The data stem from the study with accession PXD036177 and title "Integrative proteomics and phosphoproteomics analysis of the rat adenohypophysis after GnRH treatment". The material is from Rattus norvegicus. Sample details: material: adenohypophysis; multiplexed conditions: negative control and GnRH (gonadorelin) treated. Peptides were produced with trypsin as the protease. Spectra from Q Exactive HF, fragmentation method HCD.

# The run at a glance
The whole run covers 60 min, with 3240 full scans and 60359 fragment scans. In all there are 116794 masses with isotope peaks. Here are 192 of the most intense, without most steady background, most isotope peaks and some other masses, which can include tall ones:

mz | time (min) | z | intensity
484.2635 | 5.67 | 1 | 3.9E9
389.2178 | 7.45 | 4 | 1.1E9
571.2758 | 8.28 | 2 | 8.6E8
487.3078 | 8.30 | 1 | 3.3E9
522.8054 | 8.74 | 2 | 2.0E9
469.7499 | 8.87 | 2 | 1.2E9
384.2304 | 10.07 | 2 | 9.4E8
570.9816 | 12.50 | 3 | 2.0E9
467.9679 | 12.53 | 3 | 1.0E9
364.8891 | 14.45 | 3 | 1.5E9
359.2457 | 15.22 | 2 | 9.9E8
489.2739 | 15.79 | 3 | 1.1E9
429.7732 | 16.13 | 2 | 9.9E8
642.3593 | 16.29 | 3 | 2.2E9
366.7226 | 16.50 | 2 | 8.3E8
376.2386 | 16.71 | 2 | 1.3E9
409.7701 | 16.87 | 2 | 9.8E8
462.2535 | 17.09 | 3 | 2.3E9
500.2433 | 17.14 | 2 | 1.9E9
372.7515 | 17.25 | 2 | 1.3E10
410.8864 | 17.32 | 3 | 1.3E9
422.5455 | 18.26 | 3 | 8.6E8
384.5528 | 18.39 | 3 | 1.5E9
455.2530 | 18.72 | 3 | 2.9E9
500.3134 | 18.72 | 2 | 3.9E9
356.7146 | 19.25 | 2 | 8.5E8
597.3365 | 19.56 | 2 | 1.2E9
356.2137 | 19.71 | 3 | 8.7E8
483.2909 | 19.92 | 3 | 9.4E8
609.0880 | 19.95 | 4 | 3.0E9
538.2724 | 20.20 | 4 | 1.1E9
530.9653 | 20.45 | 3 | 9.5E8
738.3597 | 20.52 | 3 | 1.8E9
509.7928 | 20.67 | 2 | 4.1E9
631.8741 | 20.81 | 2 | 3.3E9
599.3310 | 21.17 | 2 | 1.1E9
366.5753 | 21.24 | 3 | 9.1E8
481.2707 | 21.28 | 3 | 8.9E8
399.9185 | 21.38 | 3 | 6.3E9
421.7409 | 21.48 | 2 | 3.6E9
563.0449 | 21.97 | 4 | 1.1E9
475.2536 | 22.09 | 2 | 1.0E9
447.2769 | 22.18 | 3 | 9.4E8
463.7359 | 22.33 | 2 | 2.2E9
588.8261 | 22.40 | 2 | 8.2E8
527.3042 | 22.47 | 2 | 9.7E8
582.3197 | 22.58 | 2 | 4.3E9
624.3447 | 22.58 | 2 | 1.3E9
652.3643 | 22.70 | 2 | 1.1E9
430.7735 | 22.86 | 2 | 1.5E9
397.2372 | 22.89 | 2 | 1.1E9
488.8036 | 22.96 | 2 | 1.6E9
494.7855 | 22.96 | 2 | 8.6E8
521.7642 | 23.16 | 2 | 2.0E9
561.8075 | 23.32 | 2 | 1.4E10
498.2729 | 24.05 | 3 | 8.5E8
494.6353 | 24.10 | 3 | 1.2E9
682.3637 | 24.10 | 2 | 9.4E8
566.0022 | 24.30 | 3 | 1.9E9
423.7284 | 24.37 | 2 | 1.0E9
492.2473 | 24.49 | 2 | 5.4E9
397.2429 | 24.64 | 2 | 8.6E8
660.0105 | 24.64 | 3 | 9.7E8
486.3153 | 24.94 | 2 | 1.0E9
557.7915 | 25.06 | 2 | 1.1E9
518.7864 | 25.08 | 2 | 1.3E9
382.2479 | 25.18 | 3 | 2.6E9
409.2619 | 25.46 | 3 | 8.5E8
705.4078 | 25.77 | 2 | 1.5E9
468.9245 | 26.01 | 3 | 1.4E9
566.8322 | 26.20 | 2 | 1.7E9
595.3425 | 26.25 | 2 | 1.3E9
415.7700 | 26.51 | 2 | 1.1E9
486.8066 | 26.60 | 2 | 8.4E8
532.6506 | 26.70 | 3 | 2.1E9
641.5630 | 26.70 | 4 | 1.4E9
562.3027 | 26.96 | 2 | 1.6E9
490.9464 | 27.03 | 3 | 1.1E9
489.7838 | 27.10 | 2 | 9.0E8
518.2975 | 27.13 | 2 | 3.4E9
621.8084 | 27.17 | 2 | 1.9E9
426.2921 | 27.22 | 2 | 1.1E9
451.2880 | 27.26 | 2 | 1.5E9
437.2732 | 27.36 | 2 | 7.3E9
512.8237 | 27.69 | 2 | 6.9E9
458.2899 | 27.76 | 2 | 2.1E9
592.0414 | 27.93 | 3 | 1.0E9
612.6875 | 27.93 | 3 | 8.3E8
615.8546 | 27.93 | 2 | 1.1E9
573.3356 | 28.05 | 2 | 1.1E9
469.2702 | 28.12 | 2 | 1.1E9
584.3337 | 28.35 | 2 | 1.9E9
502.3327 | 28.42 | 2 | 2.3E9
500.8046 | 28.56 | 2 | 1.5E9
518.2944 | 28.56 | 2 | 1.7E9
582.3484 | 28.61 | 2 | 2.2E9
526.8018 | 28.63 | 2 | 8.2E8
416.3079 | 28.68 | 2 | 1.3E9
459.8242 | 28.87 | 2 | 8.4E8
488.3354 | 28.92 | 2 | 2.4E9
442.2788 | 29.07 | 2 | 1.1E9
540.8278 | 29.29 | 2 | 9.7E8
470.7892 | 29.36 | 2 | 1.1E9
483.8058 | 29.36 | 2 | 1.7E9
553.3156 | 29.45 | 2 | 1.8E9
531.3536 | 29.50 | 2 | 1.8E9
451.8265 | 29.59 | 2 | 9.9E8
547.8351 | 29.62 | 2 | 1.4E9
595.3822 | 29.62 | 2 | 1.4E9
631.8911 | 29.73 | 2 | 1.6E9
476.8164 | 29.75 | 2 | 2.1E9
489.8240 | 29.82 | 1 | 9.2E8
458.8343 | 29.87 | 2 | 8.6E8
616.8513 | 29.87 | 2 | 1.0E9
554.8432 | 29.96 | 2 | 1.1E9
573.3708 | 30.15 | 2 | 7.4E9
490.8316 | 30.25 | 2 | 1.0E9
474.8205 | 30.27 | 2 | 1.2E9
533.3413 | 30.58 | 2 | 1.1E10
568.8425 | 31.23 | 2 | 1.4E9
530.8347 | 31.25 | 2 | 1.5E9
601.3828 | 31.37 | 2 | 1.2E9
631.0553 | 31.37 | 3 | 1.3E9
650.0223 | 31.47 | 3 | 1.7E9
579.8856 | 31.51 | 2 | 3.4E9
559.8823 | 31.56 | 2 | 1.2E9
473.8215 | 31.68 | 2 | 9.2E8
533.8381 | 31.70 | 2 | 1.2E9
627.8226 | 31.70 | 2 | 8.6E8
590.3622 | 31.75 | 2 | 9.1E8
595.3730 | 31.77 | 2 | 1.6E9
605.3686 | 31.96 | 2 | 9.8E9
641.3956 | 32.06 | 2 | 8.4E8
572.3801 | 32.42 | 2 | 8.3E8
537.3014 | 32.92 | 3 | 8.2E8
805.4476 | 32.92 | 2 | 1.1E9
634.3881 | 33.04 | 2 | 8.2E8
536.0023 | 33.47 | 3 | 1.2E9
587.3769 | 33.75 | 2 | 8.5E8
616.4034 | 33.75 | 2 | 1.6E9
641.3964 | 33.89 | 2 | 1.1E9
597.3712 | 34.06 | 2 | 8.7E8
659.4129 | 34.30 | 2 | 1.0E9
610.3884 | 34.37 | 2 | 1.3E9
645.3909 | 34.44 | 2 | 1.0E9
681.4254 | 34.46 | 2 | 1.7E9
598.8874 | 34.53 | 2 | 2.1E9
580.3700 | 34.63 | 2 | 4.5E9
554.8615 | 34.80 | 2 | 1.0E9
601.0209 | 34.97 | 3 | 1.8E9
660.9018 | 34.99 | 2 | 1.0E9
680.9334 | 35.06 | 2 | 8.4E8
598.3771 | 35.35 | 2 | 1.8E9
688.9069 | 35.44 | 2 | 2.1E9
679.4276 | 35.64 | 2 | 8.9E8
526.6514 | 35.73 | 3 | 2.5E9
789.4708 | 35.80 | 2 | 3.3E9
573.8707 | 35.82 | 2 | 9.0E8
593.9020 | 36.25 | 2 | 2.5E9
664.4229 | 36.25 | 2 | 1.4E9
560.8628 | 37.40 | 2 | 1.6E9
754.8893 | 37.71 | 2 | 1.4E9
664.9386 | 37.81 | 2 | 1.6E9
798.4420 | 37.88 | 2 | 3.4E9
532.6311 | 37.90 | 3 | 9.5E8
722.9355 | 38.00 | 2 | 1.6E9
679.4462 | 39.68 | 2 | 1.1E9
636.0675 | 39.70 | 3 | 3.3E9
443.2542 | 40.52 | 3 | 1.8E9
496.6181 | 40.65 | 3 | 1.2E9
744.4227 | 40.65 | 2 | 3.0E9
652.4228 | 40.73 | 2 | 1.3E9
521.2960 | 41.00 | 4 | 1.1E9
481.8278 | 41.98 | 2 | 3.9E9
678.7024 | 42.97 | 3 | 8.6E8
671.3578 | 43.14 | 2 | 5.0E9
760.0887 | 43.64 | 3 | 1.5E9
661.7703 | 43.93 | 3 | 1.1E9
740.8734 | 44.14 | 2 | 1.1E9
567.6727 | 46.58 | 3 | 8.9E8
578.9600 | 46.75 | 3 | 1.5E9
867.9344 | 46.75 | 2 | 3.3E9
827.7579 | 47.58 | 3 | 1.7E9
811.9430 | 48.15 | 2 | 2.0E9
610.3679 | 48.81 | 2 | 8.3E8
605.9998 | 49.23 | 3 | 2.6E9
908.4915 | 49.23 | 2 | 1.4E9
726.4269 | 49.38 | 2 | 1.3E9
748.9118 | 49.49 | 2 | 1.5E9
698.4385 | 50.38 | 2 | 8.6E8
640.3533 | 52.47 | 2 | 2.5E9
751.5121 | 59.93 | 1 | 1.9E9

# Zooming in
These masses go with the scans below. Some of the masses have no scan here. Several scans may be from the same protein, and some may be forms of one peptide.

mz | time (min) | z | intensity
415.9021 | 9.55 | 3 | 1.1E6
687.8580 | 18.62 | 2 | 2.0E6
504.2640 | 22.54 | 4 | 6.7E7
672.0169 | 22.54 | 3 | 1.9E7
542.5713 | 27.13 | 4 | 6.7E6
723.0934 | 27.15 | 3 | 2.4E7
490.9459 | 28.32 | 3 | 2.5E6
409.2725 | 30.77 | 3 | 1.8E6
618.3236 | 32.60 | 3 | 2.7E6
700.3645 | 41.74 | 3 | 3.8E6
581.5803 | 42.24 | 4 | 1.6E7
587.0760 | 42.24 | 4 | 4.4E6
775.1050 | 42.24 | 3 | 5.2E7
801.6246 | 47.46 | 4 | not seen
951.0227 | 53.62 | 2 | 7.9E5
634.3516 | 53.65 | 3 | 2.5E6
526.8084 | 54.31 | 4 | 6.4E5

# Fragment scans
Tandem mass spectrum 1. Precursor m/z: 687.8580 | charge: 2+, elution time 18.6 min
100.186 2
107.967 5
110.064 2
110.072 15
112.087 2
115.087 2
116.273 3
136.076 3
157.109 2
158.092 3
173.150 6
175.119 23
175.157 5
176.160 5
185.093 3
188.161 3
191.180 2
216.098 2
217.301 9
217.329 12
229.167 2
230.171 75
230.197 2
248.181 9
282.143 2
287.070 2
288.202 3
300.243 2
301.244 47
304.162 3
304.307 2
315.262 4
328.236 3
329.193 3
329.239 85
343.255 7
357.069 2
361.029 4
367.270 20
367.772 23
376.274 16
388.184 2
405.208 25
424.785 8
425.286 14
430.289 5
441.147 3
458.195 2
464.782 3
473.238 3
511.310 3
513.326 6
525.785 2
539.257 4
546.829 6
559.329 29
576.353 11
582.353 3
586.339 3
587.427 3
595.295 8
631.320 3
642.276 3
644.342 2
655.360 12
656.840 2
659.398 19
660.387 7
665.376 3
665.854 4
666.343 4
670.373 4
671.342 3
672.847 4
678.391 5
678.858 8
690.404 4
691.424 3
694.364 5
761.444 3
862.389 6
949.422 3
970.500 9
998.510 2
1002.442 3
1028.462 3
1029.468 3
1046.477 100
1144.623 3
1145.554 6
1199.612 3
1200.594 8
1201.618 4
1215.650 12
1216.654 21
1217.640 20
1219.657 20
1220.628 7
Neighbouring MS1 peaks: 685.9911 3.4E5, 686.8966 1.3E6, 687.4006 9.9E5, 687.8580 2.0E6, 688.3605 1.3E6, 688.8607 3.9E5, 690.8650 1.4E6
Interpretation: (+229.16)-VPSPTGSDTER
Reliability: 75%
What each peak is: 175.119 y(1) +R, 304.162 y(2) +E, 405.208 y(3) +T, 862.389 y(8), 949.422 y(9) +S, 1046.477 y(10) +P, 329.239 b(1) +(+229.16)-V, 513.326 b(3) +PS, 970.500 b(8), 1200.594 b(10) +TE, 157.109 y(1)-H2O, 158.092 y(1)-NH3, 388.184 y(3)-NH3, 1028.462 y(10)-H2O, 301.244 a(1), 678.858 p-H2O 2+, 282.143 internal PSP, 112.087 Imm-R-NH3, 230.171 tag ion

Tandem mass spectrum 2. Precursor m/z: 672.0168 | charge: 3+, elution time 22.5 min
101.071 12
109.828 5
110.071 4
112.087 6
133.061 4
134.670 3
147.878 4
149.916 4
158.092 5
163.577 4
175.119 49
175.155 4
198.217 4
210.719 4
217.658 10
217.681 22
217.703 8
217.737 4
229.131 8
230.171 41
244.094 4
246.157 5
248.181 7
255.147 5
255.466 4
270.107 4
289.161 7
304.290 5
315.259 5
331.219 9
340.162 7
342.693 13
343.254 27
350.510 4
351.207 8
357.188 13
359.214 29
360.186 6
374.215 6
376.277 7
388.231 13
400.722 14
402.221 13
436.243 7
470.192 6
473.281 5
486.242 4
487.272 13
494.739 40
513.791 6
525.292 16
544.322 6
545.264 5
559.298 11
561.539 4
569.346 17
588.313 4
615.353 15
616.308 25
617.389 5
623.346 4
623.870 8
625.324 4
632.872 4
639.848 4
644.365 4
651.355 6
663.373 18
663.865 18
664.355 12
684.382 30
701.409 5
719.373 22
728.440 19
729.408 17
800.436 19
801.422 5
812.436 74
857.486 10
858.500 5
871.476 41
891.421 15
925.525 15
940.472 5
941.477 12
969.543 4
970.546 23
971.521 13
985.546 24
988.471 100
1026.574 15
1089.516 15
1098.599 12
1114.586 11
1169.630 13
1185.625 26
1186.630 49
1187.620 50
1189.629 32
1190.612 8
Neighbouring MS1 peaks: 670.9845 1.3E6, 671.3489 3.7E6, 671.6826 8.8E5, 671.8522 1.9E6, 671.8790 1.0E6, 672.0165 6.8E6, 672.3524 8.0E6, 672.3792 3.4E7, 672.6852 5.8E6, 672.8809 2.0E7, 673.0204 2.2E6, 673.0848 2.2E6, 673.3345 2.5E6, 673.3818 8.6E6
Interpretation: (+229.16)-LPEDQLTPGDGHHVNR
Reliability: 99%
What each peak is: 175.119 y(1) +R, 289.161 y(2) +N, 388.231 y(3) +V, 525.292 y(4) +H, 719.373 y(6) +GH, 360.186 y(6) 2+, 891.421 y(8) +GD, 988.471 y(9) +P, 494.739 y(9) 2+, 1089.516 y(10) +T, 545.264 y(10) 2+, 343.254 b(1) +(+229.16)-L, 569.346 b(3) +PE, 684.382 b(4) +D, 812.436 b(5) +Q, 925.525 b(6) +L, 1026.574 b(7) +T, 158.092 y(1)-NH3, 315.259 a(1), 270.107 internal PGD, 470.192 internal PEDQ, 101.071 Imm-Q, 110.071 Imm-H, 112.087 Imm-R-NH3, 230.171 tag ion
Apparently also in the isolation window: (+229.16)-EQEIAAVQAR/2 at m/z 672.38, with 246.157 y(2), 374.215 y(3), 473.281 y(4), 487.272 b(2), 544.322 y(5), 728.440 y(7), 800.436 b(5), 857.486 y(8), 871.476 b(6), 970.546 b(7), 985.546 y(9), 1098.599 b(8), 1169.630 b(9)

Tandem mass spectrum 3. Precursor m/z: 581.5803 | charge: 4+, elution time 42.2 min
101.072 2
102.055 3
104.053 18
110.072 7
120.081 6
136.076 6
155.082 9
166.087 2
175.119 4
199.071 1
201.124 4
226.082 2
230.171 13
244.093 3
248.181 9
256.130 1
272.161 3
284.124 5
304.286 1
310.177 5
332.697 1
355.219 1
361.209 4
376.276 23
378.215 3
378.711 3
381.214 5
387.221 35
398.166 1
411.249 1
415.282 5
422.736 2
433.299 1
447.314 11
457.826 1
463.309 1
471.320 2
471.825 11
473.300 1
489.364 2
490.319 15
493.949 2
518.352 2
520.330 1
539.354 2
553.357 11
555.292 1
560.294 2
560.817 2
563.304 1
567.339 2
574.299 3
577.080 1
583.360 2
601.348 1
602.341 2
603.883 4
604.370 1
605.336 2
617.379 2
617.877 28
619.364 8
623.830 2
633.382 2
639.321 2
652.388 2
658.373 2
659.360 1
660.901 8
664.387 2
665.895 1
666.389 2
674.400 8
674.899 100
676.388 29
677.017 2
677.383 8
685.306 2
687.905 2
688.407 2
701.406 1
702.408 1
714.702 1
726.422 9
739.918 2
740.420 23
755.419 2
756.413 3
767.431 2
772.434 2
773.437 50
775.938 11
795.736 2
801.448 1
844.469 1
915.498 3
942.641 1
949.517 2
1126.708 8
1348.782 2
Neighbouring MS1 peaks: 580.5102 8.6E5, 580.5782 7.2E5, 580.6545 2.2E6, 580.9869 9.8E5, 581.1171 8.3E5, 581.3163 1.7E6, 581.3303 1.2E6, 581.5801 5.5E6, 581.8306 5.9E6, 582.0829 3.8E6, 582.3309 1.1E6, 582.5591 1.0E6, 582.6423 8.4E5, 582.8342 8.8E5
Interpretation: (+229.16)-LK(+229.16)EIYENMAPGENK(+229.16)
Reliability: 99%
What each peak is: 376.276 y(1) +K(+229.16), 490.319 y(2) +N, 619.364 y(3) +E, 676.388 y(4) +G, 773.437 y(5) +P, 387.221 y(5) 2+, 844.469 y(6) +A, 415.282 b(3) 2+ +(+229.16)-LK(+229.16)E, 942.641 b(4) +I, 471.825 b(4) 2+, 553.357 b(5) 2+ +Y, 617.877 b(6) 2+ +E, 1348.782 b(7) +N, 674.899 b(7) 2+, 740.420 b(8) 2+ +M, 775.938 b(9) 2+ +A, 601.348 y(3)-H2O, 602.341 y(3)-NH3, 658.373 y(4)-H2O, 659.360 y(4)-NH3, 756.413 y(5)-NH3, 378.215 y(5)-H2O 2+, 378.711 y(5)-NH3 2+, 463.309 b(4)-NH3 2+, 665.895 b(7)-H2O 2+, 666.389 b(7)-NH3 2+, 767.431 b(9)-NH3 2+, 577.080 p-H2O 4+, 155.082 internal PG, 226.082 internal EN-H2O, 244.093 internal EN, 284.124 internal PGE, 398.166 internal PGEN, 102.055 Imm-E, 104.053 Imm-M, 136.076 Imm-Y, 230.171 tag ion

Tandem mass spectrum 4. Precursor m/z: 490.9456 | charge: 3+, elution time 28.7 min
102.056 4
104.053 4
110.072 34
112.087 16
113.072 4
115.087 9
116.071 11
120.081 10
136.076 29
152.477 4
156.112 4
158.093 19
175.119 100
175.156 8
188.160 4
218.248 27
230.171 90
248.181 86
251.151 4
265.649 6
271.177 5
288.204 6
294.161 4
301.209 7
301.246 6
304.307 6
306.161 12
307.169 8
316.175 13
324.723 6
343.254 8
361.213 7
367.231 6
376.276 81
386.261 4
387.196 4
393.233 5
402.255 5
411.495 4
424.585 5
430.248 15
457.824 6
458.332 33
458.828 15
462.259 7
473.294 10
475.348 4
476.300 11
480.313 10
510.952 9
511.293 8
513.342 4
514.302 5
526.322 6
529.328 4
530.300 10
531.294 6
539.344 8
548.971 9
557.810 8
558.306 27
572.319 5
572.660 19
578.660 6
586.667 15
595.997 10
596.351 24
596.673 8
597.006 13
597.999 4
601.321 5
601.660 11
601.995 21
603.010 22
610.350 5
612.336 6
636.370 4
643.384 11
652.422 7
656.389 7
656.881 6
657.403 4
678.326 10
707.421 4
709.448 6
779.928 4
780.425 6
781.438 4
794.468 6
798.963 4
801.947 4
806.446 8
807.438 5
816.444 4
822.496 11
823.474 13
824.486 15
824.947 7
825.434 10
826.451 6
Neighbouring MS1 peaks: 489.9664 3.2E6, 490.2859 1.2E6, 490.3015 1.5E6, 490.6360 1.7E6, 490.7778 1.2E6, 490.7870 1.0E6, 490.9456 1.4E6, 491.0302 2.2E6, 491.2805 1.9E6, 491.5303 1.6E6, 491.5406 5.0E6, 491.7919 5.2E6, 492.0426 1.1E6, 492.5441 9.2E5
Interpretation: (+229.16)-YHTMLGYK(+229.16)
Reliability: 99%
What each peak is: 376.276 y(1) +K(+229.16), 539.344 y(2) +Y, 596.351 y(3) +G, 709.448 y(4) +L, 393.233 b(1) +(+229.16)-Y, 530.300 b(2) +H, 265.649 b(2) 2+, 316.175 b(3) 2+ +T, 823.474 y(5)-NH3, 462.259 y(6)-H2O 2+, 531.294 y(7)-NH3 2+, 307.169 b(3)-H2O 2+, 104.053 Imm-M, 110.072 Imm-H, 136.076 Imm-Y, 230.171 tag ion

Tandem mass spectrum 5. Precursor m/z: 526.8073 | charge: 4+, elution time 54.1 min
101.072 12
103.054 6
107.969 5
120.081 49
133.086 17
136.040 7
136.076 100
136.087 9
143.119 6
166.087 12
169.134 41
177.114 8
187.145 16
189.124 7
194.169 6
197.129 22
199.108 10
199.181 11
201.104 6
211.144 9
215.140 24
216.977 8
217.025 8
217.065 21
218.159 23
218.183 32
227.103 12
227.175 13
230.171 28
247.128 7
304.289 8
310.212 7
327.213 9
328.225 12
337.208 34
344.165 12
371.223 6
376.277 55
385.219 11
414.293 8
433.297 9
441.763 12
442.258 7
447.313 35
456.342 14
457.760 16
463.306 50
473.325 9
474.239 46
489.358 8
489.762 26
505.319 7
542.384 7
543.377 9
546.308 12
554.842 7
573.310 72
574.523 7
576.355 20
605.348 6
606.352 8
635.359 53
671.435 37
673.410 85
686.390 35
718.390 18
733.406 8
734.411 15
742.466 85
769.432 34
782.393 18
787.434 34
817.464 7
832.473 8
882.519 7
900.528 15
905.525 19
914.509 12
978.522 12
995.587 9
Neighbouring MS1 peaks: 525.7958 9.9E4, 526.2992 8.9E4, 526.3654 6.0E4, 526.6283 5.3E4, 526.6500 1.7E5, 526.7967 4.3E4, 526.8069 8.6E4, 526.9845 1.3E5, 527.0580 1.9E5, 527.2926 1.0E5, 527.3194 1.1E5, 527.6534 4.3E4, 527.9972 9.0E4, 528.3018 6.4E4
Interpretation: (+229.16)-EDVLTLLLPVM(+15.99)GDSK(+229.16)
Reliability: 99%
What each peak is: 376.277 y(1) +K(+229.16), 463.306 y(2) +S, 635.359 y(4) +GD, 782.393 y(5) +M(+15.99), 978.522 y(7) +PV, 489.762 y(7) 2+, 546.308 y(8) 2+ +L, 474.239 b(2) +(+229.16)-ED, 573.310 b(3) +V, 686.390 b(4) +L, 787.434 b(5) +T, 900.528 b(6) +L, 817.464 y(6)-CH4SO, 457.760 y(7)-CH4SO 2+, 769.432 b(5)-H2O, 882.519 b(6)-H2O, 995.587 b(7)-H2O, 310.212 internal LPV, 328.225 internal LTL, 344.165 internal PVM(+15.99), 230.171 tag ion
Apparently also in the isolation window: (+229.16)-IISQAYPEAK(+229.16)/3 at m/z 526.65, with 447.313 y(2), 456.342 b(2), 576.355 y(3), 671.435 b(4), 673.410 y(4), 742.466 b(5)

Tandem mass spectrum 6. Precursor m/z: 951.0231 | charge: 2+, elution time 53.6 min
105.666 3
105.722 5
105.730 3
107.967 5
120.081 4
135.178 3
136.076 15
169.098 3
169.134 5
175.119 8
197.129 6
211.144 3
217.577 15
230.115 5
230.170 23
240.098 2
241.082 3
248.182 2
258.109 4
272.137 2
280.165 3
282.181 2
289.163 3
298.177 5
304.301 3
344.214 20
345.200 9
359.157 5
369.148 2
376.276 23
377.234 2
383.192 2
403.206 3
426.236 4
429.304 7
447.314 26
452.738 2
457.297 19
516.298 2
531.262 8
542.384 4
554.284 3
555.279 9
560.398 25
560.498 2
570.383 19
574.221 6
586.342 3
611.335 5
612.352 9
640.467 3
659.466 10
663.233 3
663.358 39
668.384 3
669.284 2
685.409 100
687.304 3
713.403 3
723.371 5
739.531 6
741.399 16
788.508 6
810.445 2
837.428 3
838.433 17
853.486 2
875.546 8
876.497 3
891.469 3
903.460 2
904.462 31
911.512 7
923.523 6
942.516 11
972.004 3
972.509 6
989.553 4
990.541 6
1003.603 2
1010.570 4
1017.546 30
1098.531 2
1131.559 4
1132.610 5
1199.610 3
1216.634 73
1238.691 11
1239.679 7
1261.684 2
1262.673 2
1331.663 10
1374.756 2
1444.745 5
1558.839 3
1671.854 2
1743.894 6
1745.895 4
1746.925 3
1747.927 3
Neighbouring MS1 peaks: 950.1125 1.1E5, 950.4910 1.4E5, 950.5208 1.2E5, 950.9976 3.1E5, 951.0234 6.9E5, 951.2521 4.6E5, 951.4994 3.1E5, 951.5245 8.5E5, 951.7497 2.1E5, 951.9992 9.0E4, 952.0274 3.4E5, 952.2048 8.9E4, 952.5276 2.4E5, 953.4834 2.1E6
Interpretation: (+229.16)-NLLDPEVLDFLNNR
Reliability: 99%
What each peak is: 175.119 y(1) +R, 289.163 y(2) +N, 403.206 y(3) +N, 663.358 y(5) +FL, 891.469 y(7) +LD, 990.541 y(8) +V, 1216.634 y(10) +PE, 1331.663 y(11) +D, 1444.745 y(12) +L, 344.214 b(1) +(+229.16)-N, 457.297 b(2) +L, 570.383 b(3) +L, 685.409 b(4) +D, 911.512 b(6) +PE, 1010.570 b(7) +V, 1238.691 b(9) +LD, 272.137 y(2)-NH3, 1199.610 y(10)-NH3, 668.384 b(4)-NH3, 429.304 a(2), 542.384 a(3), 942.516 p-NH3 2+, 554.284 internal PEVLD, 120.081 Imm-F, 230.170 tag ion

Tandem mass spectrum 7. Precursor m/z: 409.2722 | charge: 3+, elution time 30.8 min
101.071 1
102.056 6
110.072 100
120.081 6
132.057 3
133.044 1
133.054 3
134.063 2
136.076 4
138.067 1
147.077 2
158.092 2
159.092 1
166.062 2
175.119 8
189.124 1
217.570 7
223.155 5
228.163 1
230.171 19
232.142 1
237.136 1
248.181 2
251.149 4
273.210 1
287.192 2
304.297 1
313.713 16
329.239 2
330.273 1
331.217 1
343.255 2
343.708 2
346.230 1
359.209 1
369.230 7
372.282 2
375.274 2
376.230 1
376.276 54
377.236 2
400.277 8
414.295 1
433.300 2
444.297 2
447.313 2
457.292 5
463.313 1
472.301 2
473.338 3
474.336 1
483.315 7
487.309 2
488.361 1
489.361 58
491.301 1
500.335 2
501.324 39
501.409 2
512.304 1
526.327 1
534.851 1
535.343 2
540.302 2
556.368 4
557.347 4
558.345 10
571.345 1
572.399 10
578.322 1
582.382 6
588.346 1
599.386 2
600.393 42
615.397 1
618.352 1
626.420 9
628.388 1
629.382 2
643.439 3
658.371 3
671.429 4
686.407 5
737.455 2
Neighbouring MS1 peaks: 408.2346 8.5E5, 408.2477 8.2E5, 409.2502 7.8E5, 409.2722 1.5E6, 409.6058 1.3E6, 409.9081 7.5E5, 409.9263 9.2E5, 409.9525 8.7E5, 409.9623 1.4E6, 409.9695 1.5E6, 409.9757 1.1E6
Interpretation: (+229.16)-GLTVHLK(+229.16)
Reliability: 80%
What each peak is: 376.276 y(1) +K(+229.16), 489.361 y(2) +L, 626.420 y(3) +H, 313.713 y(3) 2+, 287.192 b(1) +(+229.16)-G, 400.277 b(2) +L, 501.324 b(3) +T, 600.393 b(4) +V, 737.455 b(5) +H, 369.230 b(5) 2+, 483.315 b(3)-H2O, 582.382 b(4)-H2O, 372.282 a(2), 572.399 a(4), 223.155 internal HL-CO, 237.136 internal VH, 251.149 internal HL, 110.072 Imm-H, 230.171 tag ion

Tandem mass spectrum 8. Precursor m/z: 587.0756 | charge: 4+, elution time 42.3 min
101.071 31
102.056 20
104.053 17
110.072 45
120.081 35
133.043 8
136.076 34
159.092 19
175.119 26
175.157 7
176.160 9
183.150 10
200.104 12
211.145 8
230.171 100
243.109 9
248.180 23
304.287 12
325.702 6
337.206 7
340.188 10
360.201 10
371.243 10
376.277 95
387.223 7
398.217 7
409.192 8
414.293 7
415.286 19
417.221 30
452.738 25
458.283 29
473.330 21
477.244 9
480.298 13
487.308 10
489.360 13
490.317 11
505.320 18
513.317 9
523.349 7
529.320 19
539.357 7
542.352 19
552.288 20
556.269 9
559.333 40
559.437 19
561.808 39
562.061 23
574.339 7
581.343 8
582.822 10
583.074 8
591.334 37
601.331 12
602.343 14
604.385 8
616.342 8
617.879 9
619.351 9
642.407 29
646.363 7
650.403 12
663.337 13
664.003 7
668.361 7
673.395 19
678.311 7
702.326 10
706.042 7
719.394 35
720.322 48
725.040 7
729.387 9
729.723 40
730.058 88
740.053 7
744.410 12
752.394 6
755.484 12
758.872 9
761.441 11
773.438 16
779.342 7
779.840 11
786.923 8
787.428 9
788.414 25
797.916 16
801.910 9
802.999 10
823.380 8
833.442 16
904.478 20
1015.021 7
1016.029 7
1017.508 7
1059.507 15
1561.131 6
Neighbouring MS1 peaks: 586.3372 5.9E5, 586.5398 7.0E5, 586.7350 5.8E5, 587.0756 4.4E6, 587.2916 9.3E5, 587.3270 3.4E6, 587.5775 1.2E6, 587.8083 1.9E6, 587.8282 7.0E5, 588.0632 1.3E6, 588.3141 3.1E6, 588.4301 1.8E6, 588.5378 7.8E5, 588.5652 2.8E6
Interpretation: none found

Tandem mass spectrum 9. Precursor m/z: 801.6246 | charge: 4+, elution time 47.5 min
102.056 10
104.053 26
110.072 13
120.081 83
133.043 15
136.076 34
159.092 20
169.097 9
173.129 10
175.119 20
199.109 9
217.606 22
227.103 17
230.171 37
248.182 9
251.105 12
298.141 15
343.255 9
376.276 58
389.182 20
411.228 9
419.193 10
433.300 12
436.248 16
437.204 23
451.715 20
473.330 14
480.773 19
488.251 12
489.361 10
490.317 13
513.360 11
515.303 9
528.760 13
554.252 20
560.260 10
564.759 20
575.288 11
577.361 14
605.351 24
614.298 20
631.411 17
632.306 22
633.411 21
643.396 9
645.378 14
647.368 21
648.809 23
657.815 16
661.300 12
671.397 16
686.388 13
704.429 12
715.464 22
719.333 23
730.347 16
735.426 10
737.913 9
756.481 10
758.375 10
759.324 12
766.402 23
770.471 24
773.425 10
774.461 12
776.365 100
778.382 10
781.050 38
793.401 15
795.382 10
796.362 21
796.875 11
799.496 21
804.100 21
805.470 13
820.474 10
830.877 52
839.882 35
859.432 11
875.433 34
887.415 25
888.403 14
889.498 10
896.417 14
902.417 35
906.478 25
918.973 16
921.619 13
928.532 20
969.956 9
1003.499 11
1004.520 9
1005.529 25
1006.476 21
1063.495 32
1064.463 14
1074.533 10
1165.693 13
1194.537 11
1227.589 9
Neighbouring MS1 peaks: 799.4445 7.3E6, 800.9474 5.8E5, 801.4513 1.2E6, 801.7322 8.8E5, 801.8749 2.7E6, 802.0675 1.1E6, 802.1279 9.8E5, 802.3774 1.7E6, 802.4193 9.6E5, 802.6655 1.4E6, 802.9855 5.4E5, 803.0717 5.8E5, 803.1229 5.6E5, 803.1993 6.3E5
Interpretation: (+229.16)-FSHDADPEVSYNSIFAMGMVGSGTNNAR
Reliability: 99%
What each peak is: 175.119 y(1) +R, 575.288 y(5), 632.306 y(6) +G, 719.333 y(7) +S, 776.365 y(8) +G, 875.433 y(9) +V, 1006.476 y(10) +M, 1063.495 y(11) +G, 1194.537 y(12) +M, 902.417 b(6), 451.715 b(6) 2+, 564.759 b(8) 2+ +PE, 1227.589 b(9) +V, 614.298 b(9) 2+, 657.815 b(10) 2+ +S, 796.362 b(12) 2+ +YN, 839.882 b(13) 2+ +S, 896.417 b(14) 2+ +I, 969.956 b(15) 2+ +F, 759.324 y(8)-NH3, 648.809 b(10)-H2O 2+, 730.347 b(11)-H2O 2+, 830.877 b(13)-H2O 2+, 887.415 b(14)-H2O 2+, 199.109 internal PE-CO, 227.103 internal PE, 251.105 internal SY, 102.056 Imm-E, 104.053 Imm-M, 110.072 Imm-H, 120.081 Imm-F, 136.076 Imm-Y, 230.171 tag ion

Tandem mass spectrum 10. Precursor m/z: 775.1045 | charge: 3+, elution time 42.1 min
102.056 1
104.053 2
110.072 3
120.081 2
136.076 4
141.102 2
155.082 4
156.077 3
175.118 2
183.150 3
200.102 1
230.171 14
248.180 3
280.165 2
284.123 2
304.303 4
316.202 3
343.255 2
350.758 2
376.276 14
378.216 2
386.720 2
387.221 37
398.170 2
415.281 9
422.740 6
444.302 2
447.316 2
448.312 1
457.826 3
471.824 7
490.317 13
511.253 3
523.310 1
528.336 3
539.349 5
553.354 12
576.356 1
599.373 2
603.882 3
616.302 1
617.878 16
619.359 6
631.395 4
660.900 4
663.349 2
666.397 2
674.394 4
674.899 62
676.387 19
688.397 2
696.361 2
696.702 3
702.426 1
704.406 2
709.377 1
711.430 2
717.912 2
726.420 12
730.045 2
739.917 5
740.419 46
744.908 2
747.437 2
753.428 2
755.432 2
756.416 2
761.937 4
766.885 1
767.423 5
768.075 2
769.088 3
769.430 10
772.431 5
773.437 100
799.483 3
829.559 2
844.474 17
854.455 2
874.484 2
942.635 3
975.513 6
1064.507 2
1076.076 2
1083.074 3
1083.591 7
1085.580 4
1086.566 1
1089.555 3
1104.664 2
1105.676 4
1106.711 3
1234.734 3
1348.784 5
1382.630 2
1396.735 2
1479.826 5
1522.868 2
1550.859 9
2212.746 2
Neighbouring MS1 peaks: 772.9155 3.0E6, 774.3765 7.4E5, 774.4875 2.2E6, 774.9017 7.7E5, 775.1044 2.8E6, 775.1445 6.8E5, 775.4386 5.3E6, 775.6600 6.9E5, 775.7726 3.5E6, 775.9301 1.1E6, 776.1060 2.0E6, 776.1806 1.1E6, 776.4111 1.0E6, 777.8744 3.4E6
Same neutral mass as scan 3, at another charge and at about the same time. The peaks in common include scan 3's b(8) 2+, y(1), y(2), y(3), y(4), y(5), y(5) 2+ and y(6).
Interpretation: (+229.16)-LK(+229.16)EIYENMAPGENK(+229.16)
Reliability: 99%
What each peak is: 376.276 y(1) +K(+229.16), 490.317 y(2) +N, 619.359 y(3) +E, 676.387 y(4) +G, 773.437 y(5) +P, 387.221 y(5) 2+, 844.474 y(6) +A, 422.740 y(6) 2+, 975.513 y(7) +M, 1089.555 y(8) +N, 343.255 b(1) +(+229.16)-L, 350.758 b(2) 2+ +K(+229.16), 829.559 b(3) +E, 415.281 b(3) 2+, 942.635 b(4) +I, 471.824 b(4) 2+, 553.354 b(5) 2+ +Y, 1234.734 b(6) +E, 617.878 b(6) 2+, 1348.784 b(7) +N, 674.899 b(7) 2+, 1479.826 b(8) +M, 740.419 b(8) 2+, 1550.859 b(9) +A, 755.432 y(5)-H2O, 756.416 y(5)-NH3, 378.216 y(5)-H2O 2+, 767.423 b(9)-NH3 2+, 1522.868 a(9), 769.088 p-H2O 3+, 769.430 p-NH3 3+, 155.082 internal PG, 284.123 internal PGE, 398.170 internal PGEN, 102.056 Imm-E, 104.053 Imm-M, 136.076 Imm-Y, 230.171 tag ion

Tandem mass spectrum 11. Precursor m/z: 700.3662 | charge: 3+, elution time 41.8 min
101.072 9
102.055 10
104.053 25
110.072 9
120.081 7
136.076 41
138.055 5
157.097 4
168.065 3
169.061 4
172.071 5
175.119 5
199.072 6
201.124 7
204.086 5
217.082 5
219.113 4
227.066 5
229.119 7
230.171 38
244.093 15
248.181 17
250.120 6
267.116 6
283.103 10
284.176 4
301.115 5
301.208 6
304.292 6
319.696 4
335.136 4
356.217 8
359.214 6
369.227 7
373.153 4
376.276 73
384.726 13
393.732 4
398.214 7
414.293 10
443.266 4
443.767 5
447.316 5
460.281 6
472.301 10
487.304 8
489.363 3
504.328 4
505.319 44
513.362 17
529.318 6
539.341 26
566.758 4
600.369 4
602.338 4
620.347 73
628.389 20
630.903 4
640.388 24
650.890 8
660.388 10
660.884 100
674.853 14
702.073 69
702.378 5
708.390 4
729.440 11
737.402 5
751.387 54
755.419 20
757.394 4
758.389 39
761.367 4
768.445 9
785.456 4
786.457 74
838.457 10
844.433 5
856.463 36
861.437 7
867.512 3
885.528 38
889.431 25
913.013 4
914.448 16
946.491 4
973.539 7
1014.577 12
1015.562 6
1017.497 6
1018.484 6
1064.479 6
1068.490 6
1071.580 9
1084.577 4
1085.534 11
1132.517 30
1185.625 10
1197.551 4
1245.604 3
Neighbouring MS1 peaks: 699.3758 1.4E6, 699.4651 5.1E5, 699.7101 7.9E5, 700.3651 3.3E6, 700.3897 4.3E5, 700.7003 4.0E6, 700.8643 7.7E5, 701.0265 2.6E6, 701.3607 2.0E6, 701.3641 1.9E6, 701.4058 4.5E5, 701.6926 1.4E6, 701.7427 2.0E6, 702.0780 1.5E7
Interpretation: (+229.16)-ALVDTGVEGNYMDEK(+229.16)
Reliability: 99%
What each peak is: 376.276 y(1) +K(+229.16), 505.319 y(2) +E, 620.347 y(3) +D, 751.387 y(4) +M, 914.448 y(5) +Y, 301.208 b(1) +(+229.16)-A, 414.293 b(2) +L, 513.362 b(3) +V, 628.389 b(4) +D, 729.440 b(5) +T, 786.457 b(6) +G, 885.528 b(7) +V, 1014.577 b(8) +E, 1071.580 b(9) +G, 1185.625 b(10) +N, 487.304 y(2)-H2O, 602.338 y(3)-H2O, 1068.490 y(7)-NH3, 768.445 b(6)-H2O, 867.512 b(7)-H2O, 157.097 internal GV, 172.071 internal GN, 199.072 internal DT-H2O, 201.124 internal VE-CO, 217.082 internal DT, 229.119 internal VE, 283.103 internal EGN-H2O, 301.115 internal EGN, 335.136 internal GNY, 102.055 Imm-E, 104.053 Imm-M, 136.076 Imm-Y, 230.171 tag ion

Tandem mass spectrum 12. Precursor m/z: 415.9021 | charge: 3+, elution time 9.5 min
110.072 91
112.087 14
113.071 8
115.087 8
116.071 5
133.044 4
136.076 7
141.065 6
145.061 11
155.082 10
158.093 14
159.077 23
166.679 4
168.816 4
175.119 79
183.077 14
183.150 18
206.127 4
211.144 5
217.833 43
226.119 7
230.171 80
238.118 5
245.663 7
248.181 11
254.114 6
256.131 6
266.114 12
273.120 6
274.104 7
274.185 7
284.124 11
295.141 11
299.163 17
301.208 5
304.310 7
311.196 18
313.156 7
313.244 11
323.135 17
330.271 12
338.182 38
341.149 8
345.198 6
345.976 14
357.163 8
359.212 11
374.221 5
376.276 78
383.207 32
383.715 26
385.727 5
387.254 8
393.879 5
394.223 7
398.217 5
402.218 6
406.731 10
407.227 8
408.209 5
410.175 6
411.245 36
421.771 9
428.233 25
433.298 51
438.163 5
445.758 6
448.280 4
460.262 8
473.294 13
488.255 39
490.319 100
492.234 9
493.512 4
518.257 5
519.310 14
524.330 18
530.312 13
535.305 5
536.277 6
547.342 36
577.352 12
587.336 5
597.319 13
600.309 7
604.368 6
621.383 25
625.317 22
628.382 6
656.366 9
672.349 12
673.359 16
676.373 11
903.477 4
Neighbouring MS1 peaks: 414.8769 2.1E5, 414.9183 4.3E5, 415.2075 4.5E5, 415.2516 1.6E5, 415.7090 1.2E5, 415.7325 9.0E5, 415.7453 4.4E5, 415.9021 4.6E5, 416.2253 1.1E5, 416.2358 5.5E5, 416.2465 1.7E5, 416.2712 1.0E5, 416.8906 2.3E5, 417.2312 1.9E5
Interpretation: (+229.16)-EEHPLHVR
Reliability: 99%
What each peak is: 175.119 y(1) +R, 274.185 y(2) +V, 411.245 y(3) +H, 206.127 y(3) 2+, 524.330 y(4) +L, 621.383 y(5) +P, 311.196 y(5) 2+, 359.212 b(1) +(+229.16)-E, 488.255 b(2) +E, 625.317 b(3) +H, 313.156 b(3) 2+, 158.093 y(1)-NH3, 394.223 y(3)-NH3, 460.262 a(2), 597.319 a(3), 110.072 Imm-H, 112.087 Imm-R-NH3, 230.171 tag ion

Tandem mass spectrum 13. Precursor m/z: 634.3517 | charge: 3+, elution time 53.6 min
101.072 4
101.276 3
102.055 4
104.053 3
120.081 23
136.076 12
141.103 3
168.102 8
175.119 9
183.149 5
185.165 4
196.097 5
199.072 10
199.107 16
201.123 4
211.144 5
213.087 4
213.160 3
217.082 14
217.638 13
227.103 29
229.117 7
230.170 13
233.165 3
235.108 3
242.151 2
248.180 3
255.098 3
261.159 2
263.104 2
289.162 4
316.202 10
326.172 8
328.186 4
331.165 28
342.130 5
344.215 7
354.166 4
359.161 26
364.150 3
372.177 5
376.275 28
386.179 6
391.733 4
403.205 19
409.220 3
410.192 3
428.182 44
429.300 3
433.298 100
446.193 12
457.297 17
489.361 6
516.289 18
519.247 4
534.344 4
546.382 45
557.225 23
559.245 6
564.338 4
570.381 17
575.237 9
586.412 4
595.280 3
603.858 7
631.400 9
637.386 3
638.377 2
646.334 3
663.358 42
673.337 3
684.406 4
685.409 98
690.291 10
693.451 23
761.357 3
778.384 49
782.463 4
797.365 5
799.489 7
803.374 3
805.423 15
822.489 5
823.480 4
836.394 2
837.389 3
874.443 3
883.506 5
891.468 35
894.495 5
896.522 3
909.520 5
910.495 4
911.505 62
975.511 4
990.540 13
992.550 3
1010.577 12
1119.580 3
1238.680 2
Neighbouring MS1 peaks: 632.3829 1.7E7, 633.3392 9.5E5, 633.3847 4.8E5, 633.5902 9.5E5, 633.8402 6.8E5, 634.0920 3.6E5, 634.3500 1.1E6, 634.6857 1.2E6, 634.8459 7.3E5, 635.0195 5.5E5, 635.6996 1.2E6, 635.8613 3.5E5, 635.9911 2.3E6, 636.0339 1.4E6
Same neutral mass as scan 6, at another charge and at about the same time. Shared peaks include that scan's b(7), b(9), y(1), y(2), y(3), y(5), y(7) and y(8).
Interpretation: (+229.16)-NLLDPEVLDFLNNR
Reliability: 99%
What each peak is: 175.119 y(1) +R, 289.162 y(2) +N, 403.205 y(3) +N, 516.289 y(4) +L, 663.358 y(5) +F, 778.384 y(6) +D, 891.468 y(7) +L, 990.540 y(8) +V, 1119.580 y(9) +E, 344.215 b(1) +(+229.16)-N, 457.297 b(2) +L, 570.381 b(3) +L, 685.409 b(4) +D, 782.463 b(5) +P, 911.505 b(6) +E, 1010.577 b(7) +V, 1238.680 b(9) +LD, 386.179 y(3)-NH3, 646.334 y(5)-NH3, 761.357 y(6)-NH3, 874.443 y(7)-NH3, 429.300 a(2), 883.506 a(6), 326.172 internal LDP, 328.186 internal VLD, 342.130 internal DPE, 102.055 Imm-E, 120.081 Imm-F, 230.170 tag ion

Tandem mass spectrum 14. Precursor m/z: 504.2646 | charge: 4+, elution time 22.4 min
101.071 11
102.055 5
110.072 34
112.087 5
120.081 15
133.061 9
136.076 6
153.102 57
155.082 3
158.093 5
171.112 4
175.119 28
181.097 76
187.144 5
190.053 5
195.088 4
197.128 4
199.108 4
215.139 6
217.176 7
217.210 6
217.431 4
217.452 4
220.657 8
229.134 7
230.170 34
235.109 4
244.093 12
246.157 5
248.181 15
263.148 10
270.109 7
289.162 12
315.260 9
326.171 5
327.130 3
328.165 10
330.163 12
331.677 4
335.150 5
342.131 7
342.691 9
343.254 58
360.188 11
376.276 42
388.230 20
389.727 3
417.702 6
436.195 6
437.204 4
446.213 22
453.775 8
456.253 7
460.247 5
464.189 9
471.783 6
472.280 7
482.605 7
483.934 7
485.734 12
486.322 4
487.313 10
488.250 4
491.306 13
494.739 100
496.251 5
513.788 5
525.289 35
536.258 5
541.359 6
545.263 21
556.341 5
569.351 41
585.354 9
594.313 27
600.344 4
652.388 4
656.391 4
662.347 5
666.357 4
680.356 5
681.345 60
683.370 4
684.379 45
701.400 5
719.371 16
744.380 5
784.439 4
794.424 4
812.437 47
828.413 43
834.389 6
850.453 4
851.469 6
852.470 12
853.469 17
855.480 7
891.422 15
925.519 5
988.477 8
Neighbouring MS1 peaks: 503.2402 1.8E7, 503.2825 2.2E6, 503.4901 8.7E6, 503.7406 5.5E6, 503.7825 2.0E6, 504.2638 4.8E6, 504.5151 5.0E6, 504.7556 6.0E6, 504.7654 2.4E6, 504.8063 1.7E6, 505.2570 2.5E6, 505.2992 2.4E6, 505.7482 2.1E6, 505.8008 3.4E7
Same neutral mass as scan 2, at another charge and at about the same time. Recurring here: scan 2's y(3), y(4), y(6), y(6) 2+, y(8), y(9), y(9) 2+ and y(10) 2+.
Interpretation: (+229.16)-LPEDQLTPGDGHHVNR
Reliability: 99%
What each peak is: 175.119 y(1) +R, 289.162 y(2) +N, 388.230 y(3) +V, 525.289 y(4) +H, 263.148 y(4) 2+, 662.347 y(5) +H, 331.677 y(5) 2+, 719.371 y(6) +G, 360.188 y(6) 2+, 834.389 y(7) +D, 417.702 y(7) 2+, 891.422 y(8) +G, 446.213 y(8) 2+, 988.477 y(9) +P, 494.739 y(9) 2+, 330.163 y(9) 3+, 545.263 y(10) 2+ +T, 343.254 b(1) +(+229.16)-L, 569.351 b(3) +PE, 684.379 b(4) +D, 812.437 b(5) +Q, 925.519 b(6) +L, 158.093 y(1)-NH3, 437.204 y(8)-H2O 2+, 485.734 y(9)-H2O 2+, 536.258 y(10)-H2O 2+, 794.424 b(5)-H2O, 315.260 a(1), 541.359 a(3), 784.439 a(5), 155.082 internal PG, 171.112 internal TP-CO, 181.097 internal TP-H2O, 187.144 internal LT-CO, 195.088 internal GH, 197.128 internal LT-H2O, 199.108 internal TP, 215.139 internal LT, 244.093 internal DQ, 270.109 internal PGD, 327.130 internal PGDG, 342.131 internal PED, 464.189 internal PGDGH, 101.071 Imm-Q, 102.055 Imm-E, 110.072 Imm-H, 112.087 Imm-R-NH3, 230.170 tag ion

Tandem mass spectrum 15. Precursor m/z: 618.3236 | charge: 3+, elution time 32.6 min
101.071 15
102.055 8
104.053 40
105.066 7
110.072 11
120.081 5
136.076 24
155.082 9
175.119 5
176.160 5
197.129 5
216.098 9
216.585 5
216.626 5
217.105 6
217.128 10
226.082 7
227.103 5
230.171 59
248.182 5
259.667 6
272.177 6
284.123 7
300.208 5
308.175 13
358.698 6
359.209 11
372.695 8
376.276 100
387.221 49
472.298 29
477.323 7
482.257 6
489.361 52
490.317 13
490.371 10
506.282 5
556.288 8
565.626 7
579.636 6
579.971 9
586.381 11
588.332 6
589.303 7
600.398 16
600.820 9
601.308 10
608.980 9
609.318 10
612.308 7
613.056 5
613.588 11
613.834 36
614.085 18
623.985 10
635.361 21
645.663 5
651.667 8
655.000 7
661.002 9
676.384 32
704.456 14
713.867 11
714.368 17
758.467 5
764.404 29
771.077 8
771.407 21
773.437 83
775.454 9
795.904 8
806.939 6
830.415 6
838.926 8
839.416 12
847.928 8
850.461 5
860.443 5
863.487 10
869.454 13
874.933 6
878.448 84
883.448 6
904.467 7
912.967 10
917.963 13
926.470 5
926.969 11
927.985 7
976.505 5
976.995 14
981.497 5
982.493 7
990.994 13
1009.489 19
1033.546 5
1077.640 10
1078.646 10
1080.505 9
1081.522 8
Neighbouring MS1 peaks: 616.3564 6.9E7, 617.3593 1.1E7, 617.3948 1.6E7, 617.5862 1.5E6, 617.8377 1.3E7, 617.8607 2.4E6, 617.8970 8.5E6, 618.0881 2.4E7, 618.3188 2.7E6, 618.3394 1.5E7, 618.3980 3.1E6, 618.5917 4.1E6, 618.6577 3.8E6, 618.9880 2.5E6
Relative to scan 10, this peptide measures about 470.34 Da lighter. The peaks in common include that scan's y(1), y(2), y(4), y(5) and y(5) 2+. Moved by the same mass: that scan's b(3) to 359.209 (b(1) here), b(4) to 472.298 (b(2) here), b(6) to 764.404 (b(4) here), b(7) to 878.448 (b(5) here), b(8) to 1009.489 (b(6) here).
Interpretation: (+229.16)-EIYENMAPGENK(+229.16)
Reliability: 99%
What each peak is: 376.276 y(1) +K(+229.16), 490.317 y(2) +N, 676.384 y(4) +GE, 773.437 y(5) +P, 387.221 y(5) 2+, 359.209 b(1) +(+229.16)-E, 472.298 b(2) +I, 635.361 b(3) +Y, 764.404 b(4) +E, 878.448 b(5) +N, 1009.489 b(6) +M, 860.443 b(5)-H2O, 981.497 a(6), 155.082 internal PG, 284.123 internal PGE, 102.055 Imm-E, 104.053 Imm-M, 136.076 Imm-Y, 230.171 tag ion

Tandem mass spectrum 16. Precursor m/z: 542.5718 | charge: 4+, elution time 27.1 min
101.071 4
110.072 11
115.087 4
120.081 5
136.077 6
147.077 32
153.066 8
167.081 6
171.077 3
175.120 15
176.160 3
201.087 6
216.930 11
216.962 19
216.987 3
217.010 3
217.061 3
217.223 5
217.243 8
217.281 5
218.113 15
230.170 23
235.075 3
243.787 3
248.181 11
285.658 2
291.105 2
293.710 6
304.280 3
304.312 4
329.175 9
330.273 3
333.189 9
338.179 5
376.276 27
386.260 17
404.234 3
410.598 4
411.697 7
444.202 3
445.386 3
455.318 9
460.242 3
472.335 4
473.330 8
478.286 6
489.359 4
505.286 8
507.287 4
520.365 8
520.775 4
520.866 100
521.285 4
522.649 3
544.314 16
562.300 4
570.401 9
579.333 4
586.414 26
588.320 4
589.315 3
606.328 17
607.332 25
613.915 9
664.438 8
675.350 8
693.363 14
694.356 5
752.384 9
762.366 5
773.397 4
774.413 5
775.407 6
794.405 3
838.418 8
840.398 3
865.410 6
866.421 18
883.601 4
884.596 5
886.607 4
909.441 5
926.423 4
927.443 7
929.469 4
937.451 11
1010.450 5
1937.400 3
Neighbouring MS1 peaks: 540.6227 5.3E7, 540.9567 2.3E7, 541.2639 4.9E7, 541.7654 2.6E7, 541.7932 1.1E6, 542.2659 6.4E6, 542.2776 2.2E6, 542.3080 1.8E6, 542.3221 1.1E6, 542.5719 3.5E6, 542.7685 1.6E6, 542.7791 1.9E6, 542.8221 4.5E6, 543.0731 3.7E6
Interpretation: (+229.16)-SSTTSM(+15.99)TSVPK(+229.16)PLK(+229.16)
Reliability: 99%
What each peak is: 376.276 y(1) +K(+229.16), 489.359 y(2) +L, 586.414 y(3) +P, 293.710 y(3) 2+, 472.335 y(4) 2+ +K(+229.16), 520.866 y(5) 2+ +P, 570.401 y(6) 2+ +V, 613.915 y(7) 2+ +S, 664.438 y(8) 2+ +T, 404.234 b(2) +(+229.16)-SS, 505.286 b(3) +T, 606.328 b(4) +T, 693.363 b(5) +S, 840.398 b(6) +M(+15.99), 588.320 b(4)-H2O, 675.350 b(5)-H2O, 230.170 tag ion

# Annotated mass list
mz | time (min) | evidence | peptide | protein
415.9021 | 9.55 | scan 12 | (+229.16)-EEHPLHVR | Rtl1
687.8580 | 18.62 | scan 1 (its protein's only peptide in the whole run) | (+229.16)-VPSPTGSDTER (uncertain) | Prxl2c, if the peptide is right (rests on one peptide)
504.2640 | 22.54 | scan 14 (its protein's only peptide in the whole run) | (+229.16)-LPEDQLTPGDGHHVNR | Hspa13 (rests on one peptide)
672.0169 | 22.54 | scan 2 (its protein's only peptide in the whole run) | (+229.16)-LPEDQLTPGDGHHVNR | Hspa13 (rests on one peptide)
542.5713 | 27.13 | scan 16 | (+229.16)-SSTTSM(+15.99)TSVPK(+229.16)PLK(+229.16) | Psmd2
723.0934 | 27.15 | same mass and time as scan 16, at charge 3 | (+229.16)-SSTTSM(+15.99)TSVPK(+229.16)PLK(+229.16) | Psmd2
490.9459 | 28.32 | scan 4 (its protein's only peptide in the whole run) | (+229.16)-YHTMLGYK(+229.16) | Plagl1 (rests on one peptide)
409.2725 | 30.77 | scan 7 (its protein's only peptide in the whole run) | (+229.16)-GLTVHLK(+229.16) (uncertain) | C1r, if the peptide is right (rests on one peptide)
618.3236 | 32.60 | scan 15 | (+229.16)-EIYENMAPGENK(+229.16) | Psmd2
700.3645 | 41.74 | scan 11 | (+229.16)-ALVDTGVEGNYMDEK(+229.16) | Rtl1
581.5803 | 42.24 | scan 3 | (+229.16)-LK(+229.16)EIYENMAPGENK(+229.16) | Psmd2
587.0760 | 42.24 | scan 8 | not assigned | -
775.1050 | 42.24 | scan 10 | (+229.16)-LK(+229.16)EIYENMAPGENK(+229.16) | Psmd2
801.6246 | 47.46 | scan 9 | (+229.16)-FSHDADPEVSYNSIFAMGMVGSGTNNAR | Psmd2
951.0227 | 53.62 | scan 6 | (+229.16)-NLLDPEVLDFLNNR | Rtl1
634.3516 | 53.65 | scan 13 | (+229.16)-NLLDPEVLDFLNNR | Rtl1
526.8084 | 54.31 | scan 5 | (+229.16)-EDVLTLLLPVM(+15.99)GDSK(+229.16) | Psmd2

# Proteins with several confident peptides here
- Scans 3, 5, 9, 10, 15 and 16: 5 peptides of 26S proteasome non-ATPase regulatory subunit 2 (Psmd2, Q4FZT9). These scans cover residues 84-97, 106-119, 495-509 and 713-740 of its 908 residues.
- Scans 6, 11, 12 and 13: 3 peptides of Retrotransposon-like 1 (Rtl1, M0R9G4). These scans cover residues 701-715, 1018-1025 and 1566-1579 of its 1635 residues.